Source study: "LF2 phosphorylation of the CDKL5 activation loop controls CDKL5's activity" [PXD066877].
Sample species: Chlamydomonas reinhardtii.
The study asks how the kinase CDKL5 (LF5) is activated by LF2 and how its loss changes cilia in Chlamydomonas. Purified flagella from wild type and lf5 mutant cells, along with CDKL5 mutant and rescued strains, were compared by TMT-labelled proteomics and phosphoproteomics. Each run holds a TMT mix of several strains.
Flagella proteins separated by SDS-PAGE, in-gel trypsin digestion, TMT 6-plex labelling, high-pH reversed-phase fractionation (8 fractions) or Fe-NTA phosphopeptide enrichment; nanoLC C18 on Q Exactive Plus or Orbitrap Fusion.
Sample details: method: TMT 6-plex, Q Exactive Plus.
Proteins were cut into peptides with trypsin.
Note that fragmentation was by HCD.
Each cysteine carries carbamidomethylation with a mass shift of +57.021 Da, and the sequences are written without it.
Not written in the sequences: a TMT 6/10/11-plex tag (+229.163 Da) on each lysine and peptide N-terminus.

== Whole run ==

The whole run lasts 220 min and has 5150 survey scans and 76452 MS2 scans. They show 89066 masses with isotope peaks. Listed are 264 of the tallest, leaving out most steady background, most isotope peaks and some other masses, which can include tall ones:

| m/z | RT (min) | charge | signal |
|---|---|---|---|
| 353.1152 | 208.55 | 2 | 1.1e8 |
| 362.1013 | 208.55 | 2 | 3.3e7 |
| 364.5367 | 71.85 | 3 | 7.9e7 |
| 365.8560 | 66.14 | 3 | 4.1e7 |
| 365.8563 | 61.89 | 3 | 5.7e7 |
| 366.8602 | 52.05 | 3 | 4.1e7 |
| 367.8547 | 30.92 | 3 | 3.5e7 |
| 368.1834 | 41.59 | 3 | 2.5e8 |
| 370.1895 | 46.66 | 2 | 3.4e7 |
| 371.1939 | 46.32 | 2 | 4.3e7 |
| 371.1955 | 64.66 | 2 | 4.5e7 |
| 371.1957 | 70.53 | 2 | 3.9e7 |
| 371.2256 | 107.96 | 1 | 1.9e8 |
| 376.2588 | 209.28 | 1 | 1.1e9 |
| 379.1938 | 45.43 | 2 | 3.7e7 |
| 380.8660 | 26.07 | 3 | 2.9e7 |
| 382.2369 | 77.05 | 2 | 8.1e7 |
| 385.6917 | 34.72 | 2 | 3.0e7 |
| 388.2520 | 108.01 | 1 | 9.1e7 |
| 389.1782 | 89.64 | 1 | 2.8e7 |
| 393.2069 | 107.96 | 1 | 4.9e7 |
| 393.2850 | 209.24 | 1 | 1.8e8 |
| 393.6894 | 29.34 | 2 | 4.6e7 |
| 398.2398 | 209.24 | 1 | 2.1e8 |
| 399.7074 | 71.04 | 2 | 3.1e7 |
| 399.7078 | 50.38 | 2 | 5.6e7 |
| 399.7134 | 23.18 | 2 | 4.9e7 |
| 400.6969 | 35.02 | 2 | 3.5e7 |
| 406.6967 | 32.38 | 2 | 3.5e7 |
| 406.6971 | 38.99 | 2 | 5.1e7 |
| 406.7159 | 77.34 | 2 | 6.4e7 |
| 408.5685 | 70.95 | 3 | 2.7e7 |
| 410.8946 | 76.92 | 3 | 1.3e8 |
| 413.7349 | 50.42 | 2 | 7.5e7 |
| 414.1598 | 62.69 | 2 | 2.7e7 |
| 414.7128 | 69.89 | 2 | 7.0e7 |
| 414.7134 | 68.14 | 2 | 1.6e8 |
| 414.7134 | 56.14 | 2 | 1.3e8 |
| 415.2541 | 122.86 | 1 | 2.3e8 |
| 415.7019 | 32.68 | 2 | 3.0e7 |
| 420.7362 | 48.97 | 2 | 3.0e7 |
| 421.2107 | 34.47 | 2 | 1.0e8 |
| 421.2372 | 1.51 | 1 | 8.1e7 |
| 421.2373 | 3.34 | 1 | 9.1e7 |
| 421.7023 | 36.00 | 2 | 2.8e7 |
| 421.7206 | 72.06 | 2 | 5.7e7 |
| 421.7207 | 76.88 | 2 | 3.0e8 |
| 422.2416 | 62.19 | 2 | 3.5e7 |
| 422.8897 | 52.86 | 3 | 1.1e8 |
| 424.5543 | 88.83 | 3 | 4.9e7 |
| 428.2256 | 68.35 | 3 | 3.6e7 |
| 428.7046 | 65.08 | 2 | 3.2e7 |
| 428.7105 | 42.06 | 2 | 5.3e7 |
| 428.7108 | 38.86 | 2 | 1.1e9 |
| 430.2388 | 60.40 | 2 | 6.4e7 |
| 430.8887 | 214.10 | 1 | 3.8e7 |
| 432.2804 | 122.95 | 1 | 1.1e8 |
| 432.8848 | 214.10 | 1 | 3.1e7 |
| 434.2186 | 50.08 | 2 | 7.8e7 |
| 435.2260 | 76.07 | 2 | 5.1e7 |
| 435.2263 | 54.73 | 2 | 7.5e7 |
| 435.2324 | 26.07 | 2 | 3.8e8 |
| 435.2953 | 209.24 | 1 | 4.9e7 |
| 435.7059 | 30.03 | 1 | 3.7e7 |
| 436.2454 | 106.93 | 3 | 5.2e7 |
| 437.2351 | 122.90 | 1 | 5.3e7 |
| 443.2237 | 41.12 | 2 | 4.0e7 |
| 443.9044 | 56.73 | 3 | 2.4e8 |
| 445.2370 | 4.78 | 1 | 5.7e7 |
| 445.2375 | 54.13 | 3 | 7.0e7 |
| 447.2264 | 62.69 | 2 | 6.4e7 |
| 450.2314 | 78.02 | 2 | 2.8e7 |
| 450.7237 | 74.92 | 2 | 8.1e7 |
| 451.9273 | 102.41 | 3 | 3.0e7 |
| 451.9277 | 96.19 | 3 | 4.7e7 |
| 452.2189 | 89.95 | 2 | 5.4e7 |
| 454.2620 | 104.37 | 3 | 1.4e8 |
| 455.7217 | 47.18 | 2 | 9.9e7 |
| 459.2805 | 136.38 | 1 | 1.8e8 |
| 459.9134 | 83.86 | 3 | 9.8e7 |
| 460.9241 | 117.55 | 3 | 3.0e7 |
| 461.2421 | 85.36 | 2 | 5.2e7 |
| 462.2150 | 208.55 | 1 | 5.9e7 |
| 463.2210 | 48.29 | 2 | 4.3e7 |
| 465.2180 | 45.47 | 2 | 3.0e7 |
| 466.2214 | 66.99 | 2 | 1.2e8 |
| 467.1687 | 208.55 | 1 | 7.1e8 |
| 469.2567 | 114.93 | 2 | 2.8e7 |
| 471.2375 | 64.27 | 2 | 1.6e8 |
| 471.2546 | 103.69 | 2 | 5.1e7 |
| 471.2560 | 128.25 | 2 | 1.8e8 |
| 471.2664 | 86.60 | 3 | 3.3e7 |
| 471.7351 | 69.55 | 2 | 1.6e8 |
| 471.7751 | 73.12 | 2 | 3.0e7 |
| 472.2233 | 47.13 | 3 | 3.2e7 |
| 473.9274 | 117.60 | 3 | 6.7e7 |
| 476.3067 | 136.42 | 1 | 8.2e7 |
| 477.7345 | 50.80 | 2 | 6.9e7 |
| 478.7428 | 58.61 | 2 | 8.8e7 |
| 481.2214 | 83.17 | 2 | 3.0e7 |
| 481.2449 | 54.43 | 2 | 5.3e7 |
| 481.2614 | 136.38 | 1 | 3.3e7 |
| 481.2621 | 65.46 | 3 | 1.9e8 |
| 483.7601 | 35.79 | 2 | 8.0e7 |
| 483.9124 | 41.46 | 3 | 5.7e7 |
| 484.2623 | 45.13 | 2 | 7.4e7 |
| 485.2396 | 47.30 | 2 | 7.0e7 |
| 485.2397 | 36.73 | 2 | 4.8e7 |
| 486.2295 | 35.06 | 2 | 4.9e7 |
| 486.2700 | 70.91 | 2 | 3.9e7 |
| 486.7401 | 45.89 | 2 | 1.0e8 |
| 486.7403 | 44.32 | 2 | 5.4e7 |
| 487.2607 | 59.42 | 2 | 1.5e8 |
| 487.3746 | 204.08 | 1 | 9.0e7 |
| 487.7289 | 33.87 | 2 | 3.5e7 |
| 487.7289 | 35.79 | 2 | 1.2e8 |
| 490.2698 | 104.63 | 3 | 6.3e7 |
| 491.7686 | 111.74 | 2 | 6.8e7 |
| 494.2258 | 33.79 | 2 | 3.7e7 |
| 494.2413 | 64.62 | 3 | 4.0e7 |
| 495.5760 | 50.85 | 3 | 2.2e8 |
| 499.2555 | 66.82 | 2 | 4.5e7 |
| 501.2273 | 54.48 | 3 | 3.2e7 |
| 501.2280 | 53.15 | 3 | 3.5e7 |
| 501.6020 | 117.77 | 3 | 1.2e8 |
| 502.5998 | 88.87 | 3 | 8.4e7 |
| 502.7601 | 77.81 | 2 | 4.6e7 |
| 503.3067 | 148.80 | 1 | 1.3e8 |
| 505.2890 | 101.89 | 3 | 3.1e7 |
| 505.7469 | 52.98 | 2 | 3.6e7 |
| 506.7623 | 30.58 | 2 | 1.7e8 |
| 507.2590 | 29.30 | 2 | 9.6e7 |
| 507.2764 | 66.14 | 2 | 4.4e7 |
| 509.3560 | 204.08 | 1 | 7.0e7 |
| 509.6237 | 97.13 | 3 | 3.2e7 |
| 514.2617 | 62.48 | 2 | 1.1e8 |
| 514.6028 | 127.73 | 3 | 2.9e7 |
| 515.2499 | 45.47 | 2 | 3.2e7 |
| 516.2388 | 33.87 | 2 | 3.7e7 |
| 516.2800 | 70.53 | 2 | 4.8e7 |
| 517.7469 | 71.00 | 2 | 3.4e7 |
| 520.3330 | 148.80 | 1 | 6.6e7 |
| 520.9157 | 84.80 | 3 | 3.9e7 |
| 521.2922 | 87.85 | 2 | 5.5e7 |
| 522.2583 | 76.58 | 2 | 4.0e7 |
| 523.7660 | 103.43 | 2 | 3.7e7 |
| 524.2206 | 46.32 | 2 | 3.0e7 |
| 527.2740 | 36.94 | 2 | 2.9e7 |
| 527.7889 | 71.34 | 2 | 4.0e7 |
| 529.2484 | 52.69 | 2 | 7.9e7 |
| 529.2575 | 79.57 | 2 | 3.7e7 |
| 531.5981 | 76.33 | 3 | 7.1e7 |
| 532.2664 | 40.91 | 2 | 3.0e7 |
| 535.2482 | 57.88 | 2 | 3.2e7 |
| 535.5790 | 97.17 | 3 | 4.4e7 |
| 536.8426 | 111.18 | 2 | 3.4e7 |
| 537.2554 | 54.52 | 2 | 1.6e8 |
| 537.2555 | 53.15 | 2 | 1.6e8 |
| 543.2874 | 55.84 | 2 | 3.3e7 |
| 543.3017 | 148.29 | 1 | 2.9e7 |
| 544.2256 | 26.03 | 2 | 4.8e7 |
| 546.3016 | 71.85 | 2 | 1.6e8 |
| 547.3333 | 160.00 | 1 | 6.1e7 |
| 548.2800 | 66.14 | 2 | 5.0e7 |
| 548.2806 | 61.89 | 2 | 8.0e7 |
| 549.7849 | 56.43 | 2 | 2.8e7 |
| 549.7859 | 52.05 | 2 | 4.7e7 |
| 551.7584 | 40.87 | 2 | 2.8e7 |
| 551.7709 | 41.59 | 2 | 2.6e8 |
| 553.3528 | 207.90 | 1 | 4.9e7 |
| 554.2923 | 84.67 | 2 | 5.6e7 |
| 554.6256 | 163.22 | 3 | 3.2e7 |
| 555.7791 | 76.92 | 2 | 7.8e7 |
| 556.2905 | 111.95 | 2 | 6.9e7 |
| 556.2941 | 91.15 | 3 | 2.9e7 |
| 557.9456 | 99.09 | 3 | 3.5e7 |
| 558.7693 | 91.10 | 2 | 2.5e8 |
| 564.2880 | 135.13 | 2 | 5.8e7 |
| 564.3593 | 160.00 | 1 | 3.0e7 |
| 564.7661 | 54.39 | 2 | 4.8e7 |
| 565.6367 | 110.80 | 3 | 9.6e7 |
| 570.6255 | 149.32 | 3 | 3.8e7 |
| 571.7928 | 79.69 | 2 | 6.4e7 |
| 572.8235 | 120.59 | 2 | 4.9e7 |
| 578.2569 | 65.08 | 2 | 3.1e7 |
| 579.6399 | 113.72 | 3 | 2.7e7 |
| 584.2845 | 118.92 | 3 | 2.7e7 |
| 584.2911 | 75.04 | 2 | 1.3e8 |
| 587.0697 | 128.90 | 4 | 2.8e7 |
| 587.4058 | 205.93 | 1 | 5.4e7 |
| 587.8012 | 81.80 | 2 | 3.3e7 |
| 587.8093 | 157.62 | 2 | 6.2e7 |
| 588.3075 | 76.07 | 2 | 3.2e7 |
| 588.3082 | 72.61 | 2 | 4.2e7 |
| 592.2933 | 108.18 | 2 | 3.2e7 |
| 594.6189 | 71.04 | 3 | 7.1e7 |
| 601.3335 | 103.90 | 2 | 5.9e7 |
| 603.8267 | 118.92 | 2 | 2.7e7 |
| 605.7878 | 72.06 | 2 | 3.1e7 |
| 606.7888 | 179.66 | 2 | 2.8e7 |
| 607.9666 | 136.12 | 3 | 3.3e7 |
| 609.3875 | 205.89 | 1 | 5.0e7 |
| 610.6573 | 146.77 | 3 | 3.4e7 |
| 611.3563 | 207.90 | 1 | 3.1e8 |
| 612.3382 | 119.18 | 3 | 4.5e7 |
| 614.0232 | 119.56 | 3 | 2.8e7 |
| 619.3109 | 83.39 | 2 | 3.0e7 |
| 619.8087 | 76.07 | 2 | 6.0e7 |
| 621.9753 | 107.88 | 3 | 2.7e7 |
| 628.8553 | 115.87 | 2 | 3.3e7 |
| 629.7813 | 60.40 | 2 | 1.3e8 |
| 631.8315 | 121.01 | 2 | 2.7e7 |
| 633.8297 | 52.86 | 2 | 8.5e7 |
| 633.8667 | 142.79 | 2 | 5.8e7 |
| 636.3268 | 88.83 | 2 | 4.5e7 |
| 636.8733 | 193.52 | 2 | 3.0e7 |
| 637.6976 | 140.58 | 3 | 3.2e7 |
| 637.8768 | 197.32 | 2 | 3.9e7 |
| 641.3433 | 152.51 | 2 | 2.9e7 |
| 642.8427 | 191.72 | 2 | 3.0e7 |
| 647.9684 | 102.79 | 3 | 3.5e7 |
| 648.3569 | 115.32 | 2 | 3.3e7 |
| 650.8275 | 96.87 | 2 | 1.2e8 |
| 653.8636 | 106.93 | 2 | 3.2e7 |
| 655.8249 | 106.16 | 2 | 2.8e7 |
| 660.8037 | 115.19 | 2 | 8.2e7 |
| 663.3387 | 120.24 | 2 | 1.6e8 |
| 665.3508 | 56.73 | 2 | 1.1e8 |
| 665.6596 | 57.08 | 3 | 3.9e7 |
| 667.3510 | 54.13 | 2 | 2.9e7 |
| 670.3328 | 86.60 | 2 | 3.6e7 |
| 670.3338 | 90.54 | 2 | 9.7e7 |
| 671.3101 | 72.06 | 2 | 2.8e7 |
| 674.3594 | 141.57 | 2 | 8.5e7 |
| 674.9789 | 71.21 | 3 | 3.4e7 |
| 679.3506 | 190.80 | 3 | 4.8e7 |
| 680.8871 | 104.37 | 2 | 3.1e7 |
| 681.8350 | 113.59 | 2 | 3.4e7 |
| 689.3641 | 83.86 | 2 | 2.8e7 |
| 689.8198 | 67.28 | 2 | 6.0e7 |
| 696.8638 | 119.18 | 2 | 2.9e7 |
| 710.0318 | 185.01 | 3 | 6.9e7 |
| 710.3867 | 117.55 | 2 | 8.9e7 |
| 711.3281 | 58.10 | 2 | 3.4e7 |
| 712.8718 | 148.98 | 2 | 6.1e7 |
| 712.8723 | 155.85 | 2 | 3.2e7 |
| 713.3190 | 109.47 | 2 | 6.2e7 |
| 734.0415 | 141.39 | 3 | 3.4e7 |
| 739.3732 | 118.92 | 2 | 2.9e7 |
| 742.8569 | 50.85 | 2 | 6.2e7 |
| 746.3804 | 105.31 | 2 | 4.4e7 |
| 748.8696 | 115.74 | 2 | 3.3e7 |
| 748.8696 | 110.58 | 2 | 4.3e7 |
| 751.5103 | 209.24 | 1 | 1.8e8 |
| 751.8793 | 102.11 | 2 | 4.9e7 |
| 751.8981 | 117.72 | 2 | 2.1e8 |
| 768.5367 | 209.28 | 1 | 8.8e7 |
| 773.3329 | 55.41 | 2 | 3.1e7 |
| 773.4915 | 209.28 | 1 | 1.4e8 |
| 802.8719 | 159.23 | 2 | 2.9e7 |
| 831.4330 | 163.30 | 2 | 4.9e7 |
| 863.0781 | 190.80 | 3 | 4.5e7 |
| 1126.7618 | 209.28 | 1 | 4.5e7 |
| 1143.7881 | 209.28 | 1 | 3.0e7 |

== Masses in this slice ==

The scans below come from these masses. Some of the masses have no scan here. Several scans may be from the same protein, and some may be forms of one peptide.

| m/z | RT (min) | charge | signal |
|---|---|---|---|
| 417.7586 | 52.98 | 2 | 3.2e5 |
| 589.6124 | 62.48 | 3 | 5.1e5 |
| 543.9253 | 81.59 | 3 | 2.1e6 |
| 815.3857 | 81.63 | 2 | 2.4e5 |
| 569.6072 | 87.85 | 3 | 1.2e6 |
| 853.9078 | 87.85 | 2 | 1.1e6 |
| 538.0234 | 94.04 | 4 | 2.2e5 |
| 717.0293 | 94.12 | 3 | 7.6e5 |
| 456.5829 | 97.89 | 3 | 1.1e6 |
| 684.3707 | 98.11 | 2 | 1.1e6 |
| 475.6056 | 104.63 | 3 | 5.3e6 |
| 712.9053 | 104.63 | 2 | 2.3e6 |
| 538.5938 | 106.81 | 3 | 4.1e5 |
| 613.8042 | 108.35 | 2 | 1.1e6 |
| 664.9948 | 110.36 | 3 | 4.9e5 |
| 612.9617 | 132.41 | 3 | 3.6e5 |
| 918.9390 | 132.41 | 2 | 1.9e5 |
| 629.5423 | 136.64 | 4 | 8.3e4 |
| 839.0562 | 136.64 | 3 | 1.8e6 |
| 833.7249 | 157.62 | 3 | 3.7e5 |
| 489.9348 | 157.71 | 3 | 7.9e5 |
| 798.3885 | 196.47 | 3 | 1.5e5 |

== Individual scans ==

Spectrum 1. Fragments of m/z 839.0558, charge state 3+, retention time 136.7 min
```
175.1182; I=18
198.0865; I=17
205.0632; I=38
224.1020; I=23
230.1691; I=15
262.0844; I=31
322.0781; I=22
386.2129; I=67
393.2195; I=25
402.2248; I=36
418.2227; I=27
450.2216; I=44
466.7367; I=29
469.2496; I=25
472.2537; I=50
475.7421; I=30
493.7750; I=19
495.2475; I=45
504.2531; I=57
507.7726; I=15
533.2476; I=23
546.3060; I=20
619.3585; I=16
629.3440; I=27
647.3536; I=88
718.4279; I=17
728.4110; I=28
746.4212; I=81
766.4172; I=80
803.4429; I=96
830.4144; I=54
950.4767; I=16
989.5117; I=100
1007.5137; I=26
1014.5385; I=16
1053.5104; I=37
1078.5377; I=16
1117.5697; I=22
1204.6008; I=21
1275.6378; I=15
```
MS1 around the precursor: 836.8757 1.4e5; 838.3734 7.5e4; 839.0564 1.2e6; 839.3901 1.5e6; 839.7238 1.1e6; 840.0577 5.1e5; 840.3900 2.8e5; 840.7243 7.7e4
Explained peaks:
y1 +R 175.1182
y3 +PN 386.2129
y4 +M[Oxidation] 533.2476
y7 +PSL 830.4144
b4 546.3060
b5 +T 647.3536
b6 +V 746.4212
b7 +G 803.4429
b8 +M[Oxidation] 950.4767
b10 +GA 1078.5377
y4-CH4SO 469.2496
y7-CH4SO 766.4172
y8-H3PO4^2+ 450.2216
y10-H3PO4 1053.5104
b5-H2O 629.3440
b6-H2O 728.4110
b10-CH4SO 1014.5385
a5 619.3585
a6 718.4279
int(GM[Oxidation]) 205.0632
int(GM[Oxidation]G) 262.0844
int(PGS[Phospho]) 322.0781
intact tag 230.1691
Best match: ASTGTVGM[Oxidation]GAASGAPGS[Phospho]PSLM[Oxidation]PNR
How sure: very strong
From: Fibrocystin-L (CHLRE_07g340450v5, A0A2K3DKH4)

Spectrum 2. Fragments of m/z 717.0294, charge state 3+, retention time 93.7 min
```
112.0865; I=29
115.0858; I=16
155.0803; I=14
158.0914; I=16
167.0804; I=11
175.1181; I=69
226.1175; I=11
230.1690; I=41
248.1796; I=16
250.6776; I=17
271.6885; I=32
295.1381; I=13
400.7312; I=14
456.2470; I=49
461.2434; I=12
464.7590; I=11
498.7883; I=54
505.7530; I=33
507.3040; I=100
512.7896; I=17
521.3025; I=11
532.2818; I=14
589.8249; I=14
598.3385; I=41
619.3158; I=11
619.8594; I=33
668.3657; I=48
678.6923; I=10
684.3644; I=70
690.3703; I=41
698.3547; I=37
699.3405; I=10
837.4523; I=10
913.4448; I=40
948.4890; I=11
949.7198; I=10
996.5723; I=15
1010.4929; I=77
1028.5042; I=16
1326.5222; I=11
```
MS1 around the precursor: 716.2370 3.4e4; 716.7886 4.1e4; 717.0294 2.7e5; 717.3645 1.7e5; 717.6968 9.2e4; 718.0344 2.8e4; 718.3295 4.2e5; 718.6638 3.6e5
Explained peaks:
y1 +R 175.1181
y4 +TNA 461.2434
y5 +A 532.2818
y6 +S 619.3158
b2^2+ +RR 271.6885
b4^2+ +EE 400.7312
b6^2+ +AG 464.7590
b7^2+ +L 521.3025
b9^2+ +PG 598.3385
y1-NH3 158.0914
y7-H2O 698.3547
y7-NH3 699.3405
y10-H3PO4 913.4448
y11-H3PO4 1010.4929
y11-H3PO4^2+ 505.7530
b6-NH3^2+ 456.2470
b7-NH3^2+ 512.7896
b9-NH3^2+ 589.8249
b11-H3PO4^2+ 668.3657
prec-H3PO4^3+ 684.3644
int(PG) 155.0803
int(PGA) 226.1175
imm(R-NH3) 112.0865
intact tag 230.1690
Best match: RREEAGLPGAS[Phospho]PSATNAR
How sure: strong
From: Fibrocystin-L (CHLRE_07g340450v5, A0A2K3DKH4)

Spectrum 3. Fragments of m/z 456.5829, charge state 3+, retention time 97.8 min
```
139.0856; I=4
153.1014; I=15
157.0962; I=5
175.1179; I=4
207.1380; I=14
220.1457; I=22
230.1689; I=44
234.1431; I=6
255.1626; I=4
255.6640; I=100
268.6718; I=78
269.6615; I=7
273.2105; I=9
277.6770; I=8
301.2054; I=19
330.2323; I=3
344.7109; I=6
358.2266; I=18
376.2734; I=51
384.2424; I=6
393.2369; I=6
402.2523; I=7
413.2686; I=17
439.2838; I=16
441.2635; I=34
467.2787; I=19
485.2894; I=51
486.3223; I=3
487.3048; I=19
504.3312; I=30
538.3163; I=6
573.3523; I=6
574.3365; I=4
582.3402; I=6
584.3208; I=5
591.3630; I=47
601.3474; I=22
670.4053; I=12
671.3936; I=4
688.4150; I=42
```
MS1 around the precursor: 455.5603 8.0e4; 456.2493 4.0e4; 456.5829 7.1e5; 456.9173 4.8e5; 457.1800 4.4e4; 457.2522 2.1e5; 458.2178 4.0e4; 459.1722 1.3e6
Explained peaks:
y1 +K 376.2734
y2 +Q 504.3312
y3 +S 591.3630
y4 +P 688.4150
y4^2+ 344.7109
y5^2+ +P 393.2369
b1 +A 301.2054
b2 +T 402.2523
y2-H2O 486.3223
y2-NH3 487.3048
y3-H2O 573.3523
y3-NH3 574.3365
y4-H2O 670.4053
y4-NH3 671.3936
b2-H2O 384.2424
b3-H3PO4 485.2894
b4-H3PO4 582.3402
a1 273.2105
intact tag 230.1689
Best match: ATT[Phospho]PPSQK
How sure: very strong
From: Uncharacterized protein (CHLRE_17g735250v5, A0A2K3CRB9)

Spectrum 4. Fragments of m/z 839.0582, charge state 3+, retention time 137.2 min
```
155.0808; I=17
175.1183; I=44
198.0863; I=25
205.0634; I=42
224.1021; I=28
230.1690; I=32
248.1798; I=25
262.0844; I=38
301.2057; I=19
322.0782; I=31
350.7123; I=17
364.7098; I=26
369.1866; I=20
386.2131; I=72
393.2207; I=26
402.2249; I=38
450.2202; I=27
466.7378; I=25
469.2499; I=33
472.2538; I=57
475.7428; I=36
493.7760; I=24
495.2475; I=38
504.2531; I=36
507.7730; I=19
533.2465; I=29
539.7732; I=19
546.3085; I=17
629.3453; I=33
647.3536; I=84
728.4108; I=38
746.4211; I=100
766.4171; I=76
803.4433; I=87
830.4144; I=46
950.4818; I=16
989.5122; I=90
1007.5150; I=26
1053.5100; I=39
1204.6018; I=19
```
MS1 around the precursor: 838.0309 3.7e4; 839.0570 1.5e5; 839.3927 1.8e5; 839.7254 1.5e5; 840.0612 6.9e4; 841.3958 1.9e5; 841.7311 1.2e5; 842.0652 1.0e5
The same precursor as scan 1. Shared peaks include that scan's b5, b6, b7, b8, y1, y3, y4 and y7.
Explained peaks:
y1 +R 175.1183
y3 +PN 386.2131
y4 +M[Oxidation] 533.2465
y7 +PSL 830.4144
b1 +A 301.2057
b4 +STG 546.3085
b5 +T 647.3536
b6 +V 746.4211
b7 +G 803.4433
b8 +M[Oxidation] 950.4818
y3-NH3 369.1866
y4-CH4SO 469.2499
y7-CH4SO 766.4171
y8-H3PO4^2+ 450.2202
y10-H3PO4 1053.5100
b5-H2O 629.3453
b6-H2O 728.4108
int(PG) 155.0808
int(GM[Oxidation]) 205.0634
int(GM[Oxidation]G) 262.0844
int(PGS[Phospho]) 322.0782
intact tag 230.1690
Best match: ASTGTVGM[Oxidation]GAASGAPGS[Phospho]PSLM[Oxidation]PNR
How sure: very strong
From: Fibrocystin-L (CHLRE_07g340450v5, A0A2K3DKH4)

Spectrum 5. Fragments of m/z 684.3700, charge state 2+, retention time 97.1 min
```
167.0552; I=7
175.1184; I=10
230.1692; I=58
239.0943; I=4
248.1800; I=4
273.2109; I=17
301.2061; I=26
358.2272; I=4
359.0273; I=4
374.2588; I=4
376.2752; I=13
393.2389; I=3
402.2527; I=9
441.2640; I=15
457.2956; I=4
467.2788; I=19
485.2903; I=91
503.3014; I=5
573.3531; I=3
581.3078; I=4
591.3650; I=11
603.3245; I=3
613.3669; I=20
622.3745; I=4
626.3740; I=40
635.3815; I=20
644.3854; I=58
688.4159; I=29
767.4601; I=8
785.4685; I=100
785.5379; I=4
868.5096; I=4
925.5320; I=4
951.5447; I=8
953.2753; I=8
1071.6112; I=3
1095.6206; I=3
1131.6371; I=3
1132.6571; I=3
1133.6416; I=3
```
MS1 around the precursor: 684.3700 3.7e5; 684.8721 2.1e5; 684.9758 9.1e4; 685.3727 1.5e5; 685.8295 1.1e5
Same neutral mass as scan 3, at another charge. Recurring here: scan 3's b1, b2, y1, y3, y4 and y5^2+.
Explained peaks:
y1 +K 376.2752
y3 +SQ 591.3650
y4 +P 688.4159
y5 +P 785.4685
y5^2+ 393.2389
b1 +A 301.2061
b2 +T 402.2527
y3-H2O 573.3531
y5-H2O 767.4601
y6-H3PO4 868.5096
b3-H3PO4 485.2903
a1 273.2109
a2 374.2588
prec-H3PO4^2+ 635.3815
intact tag 230.1692
Best match: ATT[Phospho]PPSQK
How sure: very strong
From: Uncharacterized protein (CHLRE_17g735250v5, A0A2K3CRB9)

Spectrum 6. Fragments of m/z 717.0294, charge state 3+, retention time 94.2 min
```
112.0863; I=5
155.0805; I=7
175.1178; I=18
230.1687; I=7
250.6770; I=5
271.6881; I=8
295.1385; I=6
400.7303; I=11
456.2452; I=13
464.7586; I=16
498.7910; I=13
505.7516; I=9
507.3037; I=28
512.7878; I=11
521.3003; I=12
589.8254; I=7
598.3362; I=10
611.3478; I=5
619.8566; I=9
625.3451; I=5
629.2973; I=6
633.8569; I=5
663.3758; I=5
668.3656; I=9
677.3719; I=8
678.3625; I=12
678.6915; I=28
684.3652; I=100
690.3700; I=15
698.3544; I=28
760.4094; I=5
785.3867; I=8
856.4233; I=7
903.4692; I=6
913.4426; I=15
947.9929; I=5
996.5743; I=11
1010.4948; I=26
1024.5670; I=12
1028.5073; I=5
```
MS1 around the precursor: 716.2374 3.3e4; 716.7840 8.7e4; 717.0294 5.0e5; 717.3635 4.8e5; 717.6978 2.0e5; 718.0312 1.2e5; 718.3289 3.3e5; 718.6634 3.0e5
Same precursor as scan 2. A modification may sit on another residue here, which would move the fragments between the two sites. The peaks in common include scan 2's b2^2+, b4^2+, b6^2+, b7^2+, b9^2+ and y1.
Explained peaks:
y1 +R 175.1178
b2^2+ +RR 271.6881
b4^2+ +EE 400.7303
b6^2+ +AG 464.7586
b7^2+ +L 521.3003
b9^2+ +PG 598.3362
b10^2+ +A 633.8569
b11^2+ +S 677.3719
y7-H3PO4 698.3544
y8-H3PO4 785.3867
y9-H3PO4 856.4233
y10-H3PO4 913.4426
y11-H3PO4 1010.4948
y11-H3PO4^2+ 505.7516
b6-NH3^2+ 456.2452
b7-NH3 1024.5670
b7-NH3^2+ 512.7878
b9-NH3^2+ 589.8254
b10-NH3^2+ 625.3451
b11-H2O^2+ 668.3656
b13-H3PO4^2+ 760.4094
b16-H3PO4^2+ 903.4692
prec-H3PO4^3+ 684.3652
int(PG) 155.0805
imm(R-NH3) 112.0863
intact tag 230.1687
Best match: RREEAGLPGASPS[Phospho]ATNAR
How sure: moderate
Close rivals: RREEAGLPGAS[Phospho]PSATNAR (very weak); RREEAGLPGASPSAT[Phospho]NAR (very weak)
From: Fibrocystin-L (CHLRE_07g340450v5, A0A2K3DKH4)

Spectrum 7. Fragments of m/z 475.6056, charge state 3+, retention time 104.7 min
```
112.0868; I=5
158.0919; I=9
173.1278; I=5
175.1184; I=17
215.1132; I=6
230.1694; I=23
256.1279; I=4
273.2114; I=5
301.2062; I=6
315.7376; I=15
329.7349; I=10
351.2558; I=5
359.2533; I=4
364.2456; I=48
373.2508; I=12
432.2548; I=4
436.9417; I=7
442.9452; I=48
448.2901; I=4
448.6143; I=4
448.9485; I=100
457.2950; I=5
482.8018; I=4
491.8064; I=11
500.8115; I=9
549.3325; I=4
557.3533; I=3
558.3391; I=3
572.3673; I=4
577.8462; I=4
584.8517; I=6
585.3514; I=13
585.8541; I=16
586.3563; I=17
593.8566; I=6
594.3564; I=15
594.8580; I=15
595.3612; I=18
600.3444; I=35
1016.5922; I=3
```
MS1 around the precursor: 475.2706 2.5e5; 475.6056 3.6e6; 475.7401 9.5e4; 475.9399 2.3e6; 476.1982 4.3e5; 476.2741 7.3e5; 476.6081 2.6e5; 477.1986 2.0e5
Explained peaks:
y1 +R 175.1184
y4 +SLG 432.2548
y6 +PA 600.3444
b1 +A 301.2062
b2^2+ +K 329.7349
y1-NH3 158.0919
y2-NH3 215.1132
b3-H3PO4^2+ 364.2456
b5-H3PO4^2+ 448.2901
b6-H3PO4^2+ 491.8064
a1 273.2114
prec-H3PO4^3+ 442.9452
int(PAS) 256.1279
imm(R-NH3) 112.0868
intact tag 230.1694
Best match: AKS[Phospho]PASLGR
How sure: very strong
From: Fibrocystin-L (CHLRE_07g340450v5, A0A2K3DKH4)

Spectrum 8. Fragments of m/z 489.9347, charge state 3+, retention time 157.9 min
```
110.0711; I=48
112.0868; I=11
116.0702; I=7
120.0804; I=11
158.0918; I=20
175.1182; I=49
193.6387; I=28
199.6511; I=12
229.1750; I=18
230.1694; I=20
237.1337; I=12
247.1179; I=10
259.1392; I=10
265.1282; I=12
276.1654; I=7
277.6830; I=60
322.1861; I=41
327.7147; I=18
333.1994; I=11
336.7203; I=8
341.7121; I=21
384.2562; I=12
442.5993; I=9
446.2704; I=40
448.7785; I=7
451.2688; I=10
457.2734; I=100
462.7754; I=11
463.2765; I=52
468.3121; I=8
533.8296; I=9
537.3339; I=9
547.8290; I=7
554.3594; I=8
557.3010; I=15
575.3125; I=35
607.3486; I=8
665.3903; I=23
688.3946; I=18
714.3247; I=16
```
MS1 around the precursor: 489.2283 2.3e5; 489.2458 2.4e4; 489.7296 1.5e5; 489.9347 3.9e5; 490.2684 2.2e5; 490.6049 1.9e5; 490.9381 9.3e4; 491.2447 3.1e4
Explained peaks:
y1 +R 175.1182
y2 +T 276.1654
y4 +GL 446.2704
y5 +E 575.3125
y6 +L 688.3946
b1^2+ +R 193.6387
y1-NH3 158.0918
y2-NH3 259.1392
y5-H2O 557.3010
b2-NH3 468.3121
b3-H3PO4 554.3594
b3-H3PO4^2+ 277.6830
b4-H3PO4^2+ 341.7121
b6-H3PO4^2+ 462.7754
b8-H3PO4^2+ 547.8290
prec-H3PO4^3+ 457.2734
imm(R-NH3) 112.0868
intact tag 230.1694
Best match: RVS[Phospho]QLEGLTR
How sure: very strong
From: Fibrocystin-L (CHLRE_07g340450v5, A0A2K3DKH4)

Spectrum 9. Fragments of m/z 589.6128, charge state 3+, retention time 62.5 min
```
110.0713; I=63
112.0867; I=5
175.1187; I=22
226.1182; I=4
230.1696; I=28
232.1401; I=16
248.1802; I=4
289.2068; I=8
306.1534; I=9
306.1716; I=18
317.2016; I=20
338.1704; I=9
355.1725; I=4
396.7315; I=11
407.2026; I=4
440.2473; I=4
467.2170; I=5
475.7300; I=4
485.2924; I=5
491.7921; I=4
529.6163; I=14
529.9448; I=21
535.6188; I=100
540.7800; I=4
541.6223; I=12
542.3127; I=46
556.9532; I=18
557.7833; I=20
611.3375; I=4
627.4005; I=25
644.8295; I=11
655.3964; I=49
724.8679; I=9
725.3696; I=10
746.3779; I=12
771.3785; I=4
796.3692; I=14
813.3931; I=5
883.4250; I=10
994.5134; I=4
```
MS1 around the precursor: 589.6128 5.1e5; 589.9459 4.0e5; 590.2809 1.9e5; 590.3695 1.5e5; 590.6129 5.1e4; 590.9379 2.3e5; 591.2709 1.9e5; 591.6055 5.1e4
Explained peaks:
y1 +R 175.1187
b1 +S 317.2016
b3 +PA 485.2924
b4 +G 542.3127
b5 +L 655.3964
b6^2+ +H 396.7315
b7^2+ +S 440.2473
b8 +D 994.5134
y5-H3PO4^2+ 338.1704
a1 289.2068
a5 627.4005
prec-H3PO4^3+ 556.9532
int(PAG) 226.1182
imm(H) 110.0713
imm(R-NH3) 112.0867
intact tag 230.1696
Best match: SPAGLHSDS[Phospho]M[Oxidation]RQR
How sure: very strong
From: Fibrocystin-L (CHLRE_07g340450v5, A0A2K3DKH4)

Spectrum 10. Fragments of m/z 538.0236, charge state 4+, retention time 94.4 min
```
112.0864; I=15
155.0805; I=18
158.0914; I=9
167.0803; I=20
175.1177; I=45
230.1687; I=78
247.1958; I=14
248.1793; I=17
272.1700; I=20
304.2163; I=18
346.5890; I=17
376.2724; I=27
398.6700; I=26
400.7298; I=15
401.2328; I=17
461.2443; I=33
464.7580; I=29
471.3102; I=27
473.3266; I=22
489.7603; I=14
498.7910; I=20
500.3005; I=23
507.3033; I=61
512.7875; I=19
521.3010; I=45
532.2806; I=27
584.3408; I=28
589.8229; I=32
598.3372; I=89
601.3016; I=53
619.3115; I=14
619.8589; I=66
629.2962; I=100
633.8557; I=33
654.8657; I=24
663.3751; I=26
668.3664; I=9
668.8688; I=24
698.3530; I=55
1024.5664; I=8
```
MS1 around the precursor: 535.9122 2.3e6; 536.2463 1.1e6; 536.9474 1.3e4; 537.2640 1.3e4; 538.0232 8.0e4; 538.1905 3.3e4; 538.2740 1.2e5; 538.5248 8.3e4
The same neutral mass as scan 2, at another charge. Recurring here: that scan's b4^2+, b6^2+, b7^2+, b9^2+, y1, y4, y5 and y6.
Explained peaks:
y1 +R 175.1177
y4 +TNA 461.2443
y5 +A 532.2806
y6 +S 619.3115
b4^2+ 400.7298
b6^2+ +AG 464.7580
b7^2+ +L 521.3010
b9^2+ +PG 598.3372
b10^2+ +A 633.8557
y1-NH3 158.0914
y6-H2O 601.3016
y7-H2O 698.3530
b7-NH3 1024.5664
b7-NH3^2+ 512.7875
b9-NH3^2+ 589.8229
b11-H3PO4^2+ 668.3664
int(PG) 155.0805
imm(R-NH3) 112.0864
intact tag 230.1687
Best match: RREEAGLPGAS[Phospho]PSATNAR
How sure: moderate
Close rivals: RREEAGLPGASPS[Phospho]ATNAR (very weak)
From: Fibrocystin-L (CHLRE_07g340450v5, A0A2K3DKH4)

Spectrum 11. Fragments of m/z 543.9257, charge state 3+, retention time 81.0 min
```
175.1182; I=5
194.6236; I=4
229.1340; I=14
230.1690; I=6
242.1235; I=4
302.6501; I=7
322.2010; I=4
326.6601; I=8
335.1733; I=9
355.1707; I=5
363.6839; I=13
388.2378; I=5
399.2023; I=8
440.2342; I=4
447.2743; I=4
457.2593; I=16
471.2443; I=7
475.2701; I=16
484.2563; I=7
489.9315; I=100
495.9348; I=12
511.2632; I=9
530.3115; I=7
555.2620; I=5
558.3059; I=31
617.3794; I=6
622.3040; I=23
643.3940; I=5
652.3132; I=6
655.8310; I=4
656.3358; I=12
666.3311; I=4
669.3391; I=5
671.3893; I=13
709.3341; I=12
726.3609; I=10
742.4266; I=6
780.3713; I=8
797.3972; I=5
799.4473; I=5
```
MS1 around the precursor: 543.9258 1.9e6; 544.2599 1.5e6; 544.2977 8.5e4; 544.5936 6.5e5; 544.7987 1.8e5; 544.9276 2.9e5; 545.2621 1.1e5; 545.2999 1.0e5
Explained peaks:
y1 +R 175.1182
y3^2+ +RG 194.6236
b2 +GT 388.2378
b3 +S 475.2701
b4 +M[Oxidation] 622.3040
y4-H3PO4^2+ 229.1340
y6-H3PO4 669.3391
y6-H3PO4^2+ 335.1733
y7-H3PO4 726.3609
y7-H3PO4^2+ 363.6839
y8-H3PO4 797.3972
y8-H3PO4^2+ 399.2023
b3-H2O 457.2593
b4-CH4SO 558.3059
b5-CH4SO 671.3893
b6-CH4SO 742.4266
b7-CH4SO 799.4473
a3 447.2743
prec-H3PO4^3+ 511.2632
intact tag 230.1690
Best match: GTSM[Oxidation]IAGPDS[Phospho]RGR
How sure: very strong
From: Fibrocystin-L (CHLRE_07g340450v5, A0A2K3DKH4)

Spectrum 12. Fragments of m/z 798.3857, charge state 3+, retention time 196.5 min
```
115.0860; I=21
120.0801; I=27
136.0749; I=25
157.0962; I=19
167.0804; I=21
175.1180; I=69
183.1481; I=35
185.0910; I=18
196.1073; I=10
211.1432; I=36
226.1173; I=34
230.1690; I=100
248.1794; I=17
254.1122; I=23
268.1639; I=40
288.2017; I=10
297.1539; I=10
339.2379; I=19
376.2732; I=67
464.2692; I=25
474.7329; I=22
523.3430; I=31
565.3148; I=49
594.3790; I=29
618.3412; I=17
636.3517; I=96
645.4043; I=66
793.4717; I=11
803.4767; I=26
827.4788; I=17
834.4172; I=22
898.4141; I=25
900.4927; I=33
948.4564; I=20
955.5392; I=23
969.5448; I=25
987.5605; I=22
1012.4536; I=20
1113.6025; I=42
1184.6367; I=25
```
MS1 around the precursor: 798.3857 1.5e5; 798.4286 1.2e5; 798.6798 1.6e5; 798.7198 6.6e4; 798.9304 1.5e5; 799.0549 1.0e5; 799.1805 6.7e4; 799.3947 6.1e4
Explained peaks:
y1 +R 175.1180
y2 +I 288.2017
y5 +PLF 645.4043
y7 +GT 803.4767
y9 +PS 987.5605
b2 +SF 464.2692
b3 +T 565.3148
b4 +A 636.3517
b6 +M[Oxidation]D 898.4141
b7 +N 1012.4536
y9-H2O 969.5448
y11-H3PO4 1113.6025
y12-H3PO4 1184.6367
b4-H2O 618.3412
b6-CH4SO 834.4172
b7-CH4SO 948.4564
int(PS-CO) 157.0962
int(PS-H2O) 167.0804
int(PL-CO) 183.1481
int(PS) 185.0910
int(PL) 211.1432
imm(F) 120.0801
intact tag 230.1690
Best match: SFTAM[Oxidation]DNVAGS[Phospho]PSGTPLFIR
How sure: strong
Close rivals: SFTAM[Oxidation]DNVAGSPS[Phospho]GTPLFIR (very weak)
From: Fibrocystin-L (CHLRE_07g340450v5, A0A2K3DKH4)

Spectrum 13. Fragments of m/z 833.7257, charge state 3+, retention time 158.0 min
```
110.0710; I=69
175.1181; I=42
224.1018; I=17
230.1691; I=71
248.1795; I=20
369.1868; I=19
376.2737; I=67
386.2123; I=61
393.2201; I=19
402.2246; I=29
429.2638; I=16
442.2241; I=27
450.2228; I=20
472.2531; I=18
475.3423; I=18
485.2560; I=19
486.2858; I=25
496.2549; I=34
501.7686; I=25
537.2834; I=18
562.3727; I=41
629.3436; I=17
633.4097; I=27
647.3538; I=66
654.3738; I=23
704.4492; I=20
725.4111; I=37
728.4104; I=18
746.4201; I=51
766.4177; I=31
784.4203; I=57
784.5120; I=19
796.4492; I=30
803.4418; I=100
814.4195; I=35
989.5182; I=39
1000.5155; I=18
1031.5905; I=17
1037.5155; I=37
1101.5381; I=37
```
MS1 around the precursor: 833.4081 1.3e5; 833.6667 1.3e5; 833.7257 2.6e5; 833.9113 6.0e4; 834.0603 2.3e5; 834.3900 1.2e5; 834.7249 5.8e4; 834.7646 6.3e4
Relative to scan 1, this peptide measures about 15.99 Da lighter. Shared peaks include that scan's b5, b6, b7, y1 and y3. Moved by the same mass: scan 1's y7 to 814.4195.
Explained peaks:
y1 +R 175.1181
y3 +PN 386.2123
y7 814.4195
b5 647.3538
b6 +V 746.4201
b7 +G 803.4418
y3-NH3 369.1868
y8-H3PO4^2+ 442.2241
y10-H3PO4 1037.5155
b5-H2O 629.3436
b6-H2O 728.4104
intact tag 230.1691
Best match: ASTGTVGM[Oxidation]GAASGAPGS[Phospho]PSLMPNR
How sure: strong
From: Fibrocystin-L (CHLRE_07g340450v5, A0A2K3DKH4)

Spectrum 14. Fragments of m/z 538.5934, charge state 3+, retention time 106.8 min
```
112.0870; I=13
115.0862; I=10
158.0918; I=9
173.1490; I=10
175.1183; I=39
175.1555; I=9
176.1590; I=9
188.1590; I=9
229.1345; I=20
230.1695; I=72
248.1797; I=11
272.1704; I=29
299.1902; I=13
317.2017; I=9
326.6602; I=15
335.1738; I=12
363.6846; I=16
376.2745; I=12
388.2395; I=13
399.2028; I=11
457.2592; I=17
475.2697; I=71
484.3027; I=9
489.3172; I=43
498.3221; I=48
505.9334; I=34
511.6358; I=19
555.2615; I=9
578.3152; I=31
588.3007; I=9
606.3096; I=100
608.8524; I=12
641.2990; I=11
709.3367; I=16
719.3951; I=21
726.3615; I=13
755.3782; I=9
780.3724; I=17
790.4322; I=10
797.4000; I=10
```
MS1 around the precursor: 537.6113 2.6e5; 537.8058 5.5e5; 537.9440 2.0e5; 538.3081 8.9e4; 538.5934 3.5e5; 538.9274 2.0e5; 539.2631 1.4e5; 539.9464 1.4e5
Compared with scan 11, this peptide measures about 16.00 Da lighter. The peaks in common include scan 11's b2, b3 and y1. Moved by the same mass: scan 11's b4 to 606.3096.
Explained peaks:
y1 +R 175.1183
b2 +GT 388.2395
b3 +S 475.2697
b4 +M 606.3096
b5 +I 719.3951
b6 +A 790.4322
y1-NH3 158.0918
y4-H3PO4^2+ 229.1345
y6-H3PO4^2+ 335.1738
y7-H3PO4 726.3615
y7-H3PO4^2+ 363.6846
y8-H3PO4 797.4000
y8-H3PO4^2+ 399.2028
b3-H2O 457.2592
b4-H2O 588.3007
a4 578.3152
prec-H3PO4^3+ 505.9334
imm(R-NH3) 112.0870
intact tag 230.1695
Best match: GTSMIAGPDS[Phospho]RGR
How sure: very strong
From: Fibrocystin-L (CHLRE_07g340450v5, A0A2K3DKH4)

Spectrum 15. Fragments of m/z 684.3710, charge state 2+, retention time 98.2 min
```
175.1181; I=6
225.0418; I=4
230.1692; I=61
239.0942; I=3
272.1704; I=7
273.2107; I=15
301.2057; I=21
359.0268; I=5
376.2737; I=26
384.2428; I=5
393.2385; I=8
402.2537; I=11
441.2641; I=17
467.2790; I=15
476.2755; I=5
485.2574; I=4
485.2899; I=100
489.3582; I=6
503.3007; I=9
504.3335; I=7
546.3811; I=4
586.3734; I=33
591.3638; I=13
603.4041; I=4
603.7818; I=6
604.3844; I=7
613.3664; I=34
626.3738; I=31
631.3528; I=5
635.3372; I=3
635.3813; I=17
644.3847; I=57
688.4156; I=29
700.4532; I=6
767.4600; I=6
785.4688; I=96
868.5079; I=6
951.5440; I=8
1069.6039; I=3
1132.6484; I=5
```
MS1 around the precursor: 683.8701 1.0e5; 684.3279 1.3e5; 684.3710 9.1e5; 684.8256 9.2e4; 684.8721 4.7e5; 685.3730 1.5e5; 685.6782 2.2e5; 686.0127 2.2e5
The same neutral mass as scan 3, in a different charge state and at about the same time. Shared peaks include that scan's b1, b2, y1, y2, y3, y4 and y5^2+.
Explained peaks:
y1 +K 376.2737
y2 +Q 504.3335
y3 +S 591.3638
y4 +P 688.4156
y5 +P 785.4688
y5^2+ 393.2385
b1 +A 301.2057
b2 +T 402.2537
y5-H2O 767.4600
y6-H3PO4 868.5079
b2-H2O 384.2428
b3-H3PO4 485.2899
a1 273.2107
prec-H3PO4^2+ 635.3813
intact tag 230.1692
Best match: ATT[Phospho]PPSQK
How sure: very strong
From: Uncharacterized protein (CHLRE_17g735250v5, A0A2K3CRB9)

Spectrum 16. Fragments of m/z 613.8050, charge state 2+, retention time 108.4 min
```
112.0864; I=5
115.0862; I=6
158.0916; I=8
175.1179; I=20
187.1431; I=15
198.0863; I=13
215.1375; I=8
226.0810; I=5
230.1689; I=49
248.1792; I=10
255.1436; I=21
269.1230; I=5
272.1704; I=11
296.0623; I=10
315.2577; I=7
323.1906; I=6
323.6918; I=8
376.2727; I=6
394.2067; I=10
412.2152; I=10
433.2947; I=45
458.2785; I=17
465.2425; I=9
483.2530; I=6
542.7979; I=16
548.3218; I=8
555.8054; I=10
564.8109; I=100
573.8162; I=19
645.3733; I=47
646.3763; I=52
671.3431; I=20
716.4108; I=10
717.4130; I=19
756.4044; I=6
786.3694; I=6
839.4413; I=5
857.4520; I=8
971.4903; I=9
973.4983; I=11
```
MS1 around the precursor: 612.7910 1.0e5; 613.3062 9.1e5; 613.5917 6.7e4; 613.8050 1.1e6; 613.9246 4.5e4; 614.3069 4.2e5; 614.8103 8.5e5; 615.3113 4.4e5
Explained peaks:
y1 +R 175.1179
y2 +P 272.1704
b2 +ID 458.2785
y1-NH3 158.0916
y2-NH3 255.1436
y7-H3PO4 671.3431
y8-H3PO4 786.3694
b6-H3PO4 756.4044
b7-H3PO4 857.4520
a1 315.2577
prec-H3PO4^2+ 564.8109
int(AS[Phospho]G) 296.0623
imm(R-NH3) 112.0864
intact tag 230.1689
Best match: IDAS[Phospho]GTTPR
How sure: weak
Close rivals: IDASGTT[Phospho]PR (very weak); IDASGT[Phospho]TPR (very weak)
From: Fibrocystin-L (CHLRE_07g340450v5, A0A2K3DKH4)

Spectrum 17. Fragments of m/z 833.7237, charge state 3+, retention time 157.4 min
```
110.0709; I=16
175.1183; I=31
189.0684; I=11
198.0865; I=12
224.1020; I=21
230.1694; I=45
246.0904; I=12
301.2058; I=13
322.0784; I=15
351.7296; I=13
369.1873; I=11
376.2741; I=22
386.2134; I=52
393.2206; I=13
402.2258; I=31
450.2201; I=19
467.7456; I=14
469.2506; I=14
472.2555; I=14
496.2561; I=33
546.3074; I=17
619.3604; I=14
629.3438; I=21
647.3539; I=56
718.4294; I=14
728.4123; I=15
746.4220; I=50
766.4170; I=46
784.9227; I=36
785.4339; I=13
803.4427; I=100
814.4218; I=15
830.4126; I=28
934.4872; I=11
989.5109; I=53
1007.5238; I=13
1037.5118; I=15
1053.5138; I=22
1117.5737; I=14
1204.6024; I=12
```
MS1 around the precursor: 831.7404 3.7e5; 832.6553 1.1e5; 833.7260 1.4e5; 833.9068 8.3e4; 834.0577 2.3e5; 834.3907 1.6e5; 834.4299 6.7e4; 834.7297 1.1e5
Same precursor as scan 13. A modification may sit on another residue here, which would move the fragments between the two sites. Recurring here: that scan's b5, b6, b7, y1 and y3.
Explained peaks:
y1 +R 175.1183
y3 +PN 386.2134
y7 830.4126
b1 +A 301.2058
b4 +STG 546.3074
b5 +T 647.3539
b6 +V 746.4220
b7 +G 803.4427
b8 +M 934.4872
y3-NH3 369.1873
y4-CH4SO 469.2506
y7-CH4SO 766.4170
y8-H3PO4^2+ 450.2201
y10-H3PO4 1053.5138
b5-H2O 629.3438
b6-H2O 728.4123
b7-H2O 785.4339
a5 619.3604
a6 718.4294
int(GM) 189.0684
int(GMG) 246.0904
int(PGS[Phospho]) 322.0784
intact tag 230.1694
Best match: ASTGTVGMGAASGAPGS[Phospho]PSLM[Oxidation]PNR
How sure: strong
From: Fibrocystin-L (CHLRE_07g340450v5, A0A2K3DKH4)

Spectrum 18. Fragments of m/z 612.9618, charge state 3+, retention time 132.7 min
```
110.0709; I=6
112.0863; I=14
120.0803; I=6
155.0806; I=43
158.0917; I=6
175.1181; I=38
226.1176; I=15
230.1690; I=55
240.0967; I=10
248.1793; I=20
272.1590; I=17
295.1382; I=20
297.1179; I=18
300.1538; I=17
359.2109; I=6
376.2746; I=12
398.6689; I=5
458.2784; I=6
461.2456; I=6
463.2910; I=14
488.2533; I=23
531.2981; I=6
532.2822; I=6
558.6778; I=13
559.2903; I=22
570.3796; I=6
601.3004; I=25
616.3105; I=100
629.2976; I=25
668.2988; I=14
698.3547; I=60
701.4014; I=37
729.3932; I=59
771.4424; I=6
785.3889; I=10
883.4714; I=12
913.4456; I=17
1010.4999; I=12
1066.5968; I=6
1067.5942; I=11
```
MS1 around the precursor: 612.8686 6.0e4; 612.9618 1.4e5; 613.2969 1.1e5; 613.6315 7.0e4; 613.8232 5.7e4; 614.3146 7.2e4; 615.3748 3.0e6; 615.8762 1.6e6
Relative to scan 2, the neutral mass is about 312.20 Da lighter. The peaks in common include scan 2's y1, y4 and y5.
Explained peaks:
y1 +R 175.1181
y4 +TNA 461.2456
y5 +A 532.2822
y7^2+ +PS[Phospho] 398.6689
b1 +E 359.2109
b2 +E 488.2533
b3 +A 559.2903
b4 +G 616.3105
b5 +L 729.3932
b7 +PG 883.4714
y1-NH3 158.0917
y6-H3PO4 601.3004
y7-H3PO4 698.3547
y8-H3PO4 785.3889
y10-H3PO4 913.4456
y11-H3PO4 1010.4999
a3 531.2981
a5 701.4014
int(PG) 155.0806
int(PGA) 226.1176
imm(R-NH3) 112.0863
intact tag 230.1690
Best match: EEAGLPGASPS[Phospho]ATNAR
How sure: very strong
From: Fibrocystin-L (CHLRE_07g340450v5, A0A2K3DKH4)

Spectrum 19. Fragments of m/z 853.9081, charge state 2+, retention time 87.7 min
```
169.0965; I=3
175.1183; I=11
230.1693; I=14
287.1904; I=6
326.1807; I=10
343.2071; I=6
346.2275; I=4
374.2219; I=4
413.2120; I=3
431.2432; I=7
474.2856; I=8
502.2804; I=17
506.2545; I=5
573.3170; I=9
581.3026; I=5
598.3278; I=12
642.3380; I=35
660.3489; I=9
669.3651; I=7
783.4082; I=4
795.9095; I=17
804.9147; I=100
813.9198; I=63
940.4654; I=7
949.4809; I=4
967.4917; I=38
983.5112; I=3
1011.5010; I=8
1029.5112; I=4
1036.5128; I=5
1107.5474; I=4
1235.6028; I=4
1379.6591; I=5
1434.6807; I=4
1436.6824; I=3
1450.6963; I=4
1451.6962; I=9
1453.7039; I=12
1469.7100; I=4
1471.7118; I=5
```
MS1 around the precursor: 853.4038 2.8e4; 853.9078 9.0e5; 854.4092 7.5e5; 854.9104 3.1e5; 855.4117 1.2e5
Explained peaks:
y1 +R 175.1183
y3 +PA 343.2071
y6 +PAS 598.3278
y7 +A 669.3651
y8 +N 783.4082
y10 +PS 967.4917
b1 +G 287.1904
b2 +S 374.2219
b3 +G 431.2432
b4 +A 502.2804
b5 +A 573.3170
y3-NH3 326.1807
y4-NH3 413.2120
y6-NH3 581.3026
y10-H2O 949.4809
y11-H3PO4 1036.5128
y12-H3PO4 1107.5474
y14-H3PO4 1235.6028
b6-H3PO4 642.3380
b9-H3PO4 940.4654
b10-H3PO4 1011.5010
a2 346.2275
a4 474.2856
prec-H3PO4^2+ 804.9147
int(AP) 169.0965
intact tag 230.1693
Best match: GSGAAS[Phospho]PSNAPASPAR
How sure: strong
Close rivals: GSGAASPS[Phospho]NAPASPAR (very weak)
From: Fibrocystin-L (CHLRE_07g340450v5, A0A2K3DKH4)

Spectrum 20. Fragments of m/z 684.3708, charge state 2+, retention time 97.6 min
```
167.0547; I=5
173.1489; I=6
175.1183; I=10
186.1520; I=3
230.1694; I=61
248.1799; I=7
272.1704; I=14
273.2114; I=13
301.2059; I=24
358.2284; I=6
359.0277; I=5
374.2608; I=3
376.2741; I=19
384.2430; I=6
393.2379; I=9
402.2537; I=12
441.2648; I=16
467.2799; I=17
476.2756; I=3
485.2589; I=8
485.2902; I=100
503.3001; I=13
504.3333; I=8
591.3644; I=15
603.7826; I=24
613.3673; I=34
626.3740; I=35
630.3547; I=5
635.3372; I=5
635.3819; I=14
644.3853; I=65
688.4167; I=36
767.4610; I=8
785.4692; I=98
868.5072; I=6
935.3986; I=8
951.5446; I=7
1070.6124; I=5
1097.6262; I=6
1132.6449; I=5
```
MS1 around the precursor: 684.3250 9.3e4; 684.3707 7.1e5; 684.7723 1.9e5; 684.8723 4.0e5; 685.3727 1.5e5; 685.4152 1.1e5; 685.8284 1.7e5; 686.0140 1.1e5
The same neutral mass as scan 3, at another charge and at about the same time. The peaks in common include scan 3's b1, b2, y1, y2, y3, y4 and y5^2+.
Explained peaks:
y1 +K 376.2741
y2 +Q 504.3333
y3 +S 591.3644
y4 +P 688.4167
y5 +P 785.4692
y5^2+ 393.2379
b1 +A 301.2059
b2 +T 402.2537
y5-H2O 767.4610
y6-H3PO4 868.5072
b2-H2O 384.2430
b3-H3PO4 485.2902
a1 273.2114
a2 374.2608
prec-H3PO4^2+ 635.3819
intact tag 230.1694
Best match: ATT[Phospho]PPSQK
How sure: very strong
From: Uncharacterized protein (CHLRE_17g735250v5, A0A2K3CRB9)

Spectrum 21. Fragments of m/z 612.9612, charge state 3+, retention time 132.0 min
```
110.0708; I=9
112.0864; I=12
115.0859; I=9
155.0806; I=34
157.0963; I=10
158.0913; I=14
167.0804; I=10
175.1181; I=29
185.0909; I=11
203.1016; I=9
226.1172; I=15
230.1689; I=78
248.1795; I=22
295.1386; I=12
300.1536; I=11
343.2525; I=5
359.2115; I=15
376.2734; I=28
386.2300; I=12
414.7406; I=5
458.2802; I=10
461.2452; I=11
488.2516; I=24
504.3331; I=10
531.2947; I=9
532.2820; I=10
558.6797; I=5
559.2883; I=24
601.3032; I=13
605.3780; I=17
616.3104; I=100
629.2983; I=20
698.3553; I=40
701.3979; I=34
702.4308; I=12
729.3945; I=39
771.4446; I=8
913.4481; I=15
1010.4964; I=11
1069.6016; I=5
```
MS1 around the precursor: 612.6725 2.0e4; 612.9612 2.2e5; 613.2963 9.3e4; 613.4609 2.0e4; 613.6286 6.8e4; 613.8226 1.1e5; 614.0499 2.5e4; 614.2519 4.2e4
The same precursor as scan 18. Shared peaks include that scan's b1, b2, b3, b4, b5, y1, y4 and y5.
Explained peaks:
y1 +R 175.1181
y4 +TNA 461.2452
y5 +A 532.2820
b1 +E 359.2115
b2 +E 488.2516
b3 +A 559.2883
b4 +G 616.3104
b5 +L 729.3945
y1-NH3 158.0913
y6-H3PO4 601.3032
y7-H3PO4 698.3553
y10-H3PO4 913.4481
y11-H3PO4 1010.4964
a3 531.2947
a5 701.3979
int(PG) 155.0806
int(SP-CO) 157.0963
int(SP-H2O) 167.0804
int(SP) 185.0909
int(PGA) 226.1172
imm(R-NH3) 112.0864
intact tag 230.1689
Best match: EEAGLPGASPS[Phospho]ATNAR
How sure: strong
From: Fibrocystin-L (CHLRE_07g340450v5, A0A2K3DKH4)

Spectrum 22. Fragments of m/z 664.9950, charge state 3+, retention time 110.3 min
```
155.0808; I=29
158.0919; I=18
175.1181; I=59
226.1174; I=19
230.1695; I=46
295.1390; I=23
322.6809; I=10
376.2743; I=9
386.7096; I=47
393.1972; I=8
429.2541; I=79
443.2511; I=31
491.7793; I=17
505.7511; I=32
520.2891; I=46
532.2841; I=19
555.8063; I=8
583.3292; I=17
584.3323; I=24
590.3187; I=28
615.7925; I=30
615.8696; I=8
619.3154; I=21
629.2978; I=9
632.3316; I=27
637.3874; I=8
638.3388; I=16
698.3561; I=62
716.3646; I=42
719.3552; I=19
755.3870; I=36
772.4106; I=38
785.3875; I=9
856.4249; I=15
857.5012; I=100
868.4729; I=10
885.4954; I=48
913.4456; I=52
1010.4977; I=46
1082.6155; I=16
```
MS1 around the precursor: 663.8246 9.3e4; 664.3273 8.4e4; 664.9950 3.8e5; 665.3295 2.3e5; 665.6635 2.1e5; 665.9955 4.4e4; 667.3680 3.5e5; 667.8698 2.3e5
Against scan 18, the neutral mass is about 156.10 Da heavier. Recurring here: scan 18's y1 and y5. Moved by the same mass: scan 18's b4 to 772.4106 (b5 here), b5 to 885.4954 (b6 here).
Explained peaks:
y1 +R 175.1181
y5 532.2841
y6 +S 619.3154
y7 +P 716.3646
b3^2+ +REE 322.6809
b5 +AG 772.4106
b5^2+ 386.7096
b6 +L 885.4954
b6^2+ 443.2511
b7^2+ +P 491.7793
b8^2+ +G 520.2891
b9^2+ +A 555.8063
y1-NH3 158.0919
y8-H3PO4 785.3875
y8-H3PO4^2+ 393.1972
y9-H3PO4 856.4249
y10-H3PO4 913.4456
y11-H3PO4 1010.4977
y11-H3PO4^2+ 505.7511
b5-NH3 755.3870
b6-NH3 868.4729
b10-H3PO4^2+ 590.3187
a6 857.5012
prec-H3PO4^3+ 632.3316
int(PG) 155.0808
int(PGA) 226.1174
intact tag 230.1695
Best match: REEAGLPGAS[Phospho]PSATNAR
How sure: very strong
From: Fibrocystin-L (CHLRE_07g340450v5, A0A2K3DKH4)

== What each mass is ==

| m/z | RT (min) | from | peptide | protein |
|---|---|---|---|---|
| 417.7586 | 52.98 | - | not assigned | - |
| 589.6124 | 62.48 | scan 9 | SPAGLHSDS[Phospho]M[Oxidation]RQR | Fibrocystin-L (A0A2K3DKH4) |
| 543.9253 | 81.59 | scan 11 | GTSM[Oxidation]IAGPDS[Phospho]RGR | Fibrocystin-L (A0A2K3DKH4) |
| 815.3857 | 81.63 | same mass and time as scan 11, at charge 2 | GTSM[Oxidation]IAGPDS[Phospho]RGR | Fibrocystin-L (A0A2K3DKH4) |
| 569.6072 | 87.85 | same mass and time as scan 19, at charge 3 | GSGAAS[Phospho]PSNAPASPAR (site uncertain) | Fibrocystin-L (A0A2K3DKH4) |
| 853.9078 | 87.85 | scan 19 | GSGAAS[Phospho]PSNAPASPAR (site uncertain) | Fibrocystin-L (A0A2K3DKH4) |
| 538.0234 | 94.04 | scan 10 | RREEAGLPGAS[Phospho]PSATNAR (site uncertain) | Fibrocystin-L (A0A2K3DKH4) |
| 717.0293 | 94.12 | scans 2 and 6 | RREEAGLPGAS[Phospho]PSATNAR | Fibrocystin-L (A0A2K3DKH4) |
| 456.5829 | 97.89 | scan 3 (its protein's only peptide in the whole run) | ATT[Phospho]PPSQK | Uncharacterized protein (A0A2K3CRB9) (rests on one peptide) |
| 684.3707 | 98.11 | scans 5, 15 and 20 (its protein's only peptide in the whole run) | ATT[Phospho]PPSQK | Uncharacterized protein (A0A2K3CRB9) (rests on one peptide) |
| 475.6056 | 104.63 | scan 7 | AKS[Phospho]PASLGR | Fibrocystin-L (A0A2K3DKH4) |
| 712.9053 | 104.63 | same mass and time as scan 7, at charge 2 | AKS[Phospho]PASLGR | Fibrocystin-L (A0A2K3DKH4) |
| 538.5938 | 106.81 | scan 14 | GTSMIAGPDS[Phospho]RGR | Fibrocystin-L (A0A2K3DKH4) |
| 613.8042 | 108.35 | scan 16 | IDAS[Phospho]GTTPR (site uncertain) | Fibrocystin-L (A0A2K3DKH4) |
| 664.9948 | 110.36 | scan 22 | REEAGLPGAS[Phospho]PSATNAR | Fibrocystin-L (A0A2K3DKH4) |
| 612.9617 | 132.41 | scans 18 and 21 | EEAGLPGASPS[Phospho]ATNAR | Fibrocystin-L (A0A2K3DKH4) |
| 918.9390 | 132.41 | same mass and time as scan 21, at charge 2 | EEAGLPGASPS[Phospho]ATNAR | Fibrocystin-L (A0A2K3DKH4) |
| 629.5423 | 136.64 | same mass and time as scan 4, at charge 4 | ASTGTVGM[Oxidation]GAASGAPGS[Phospho]PSLM[Oxidation]PNR | Fibrocystin-L (A0A2K3DKH4) |
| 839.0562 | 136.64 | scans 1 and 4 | ASTGTVGM[Oxidation]GAASGAPGS[Phospho]PSLM[Oxidation]PNR | Fibrocystin-L (A0A2K3DKH4) |
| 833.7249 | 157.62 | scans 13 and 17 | ASTGTVGM[Oxidation]GAASGAPGS[Phospho]PSLMPNR | Fibrocystin-L (A0A2K3DKH4) |
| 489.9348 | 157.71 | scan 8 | RVS[Phospho]QLEGLTR | Fibrocystin-L (A0A2K3DKH4) |
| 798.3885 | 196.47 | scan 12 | SFTAM[Oxidation]DNVAGS[Phospho]PSGTPLFIR (site uncertain) | Fibrocystin-L (A0A2K3DKH4) |

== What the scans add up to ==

- Scans 1, 2, 4, 6, 7, 8, 9, 10, 11, 12, 13, 14, 16, 17, 18, 19, 21 and 22: 11 peptides of Fibrocystin-L (CHLRE_07g340450v5, A0A2K3DKH4). These scans cover residues 4421-4438, 4440-4459, 4556-4564, 4630-4638, 4687-4696, 4750-4765, 4810-4846 and 4937-4949 of its 4952 residues.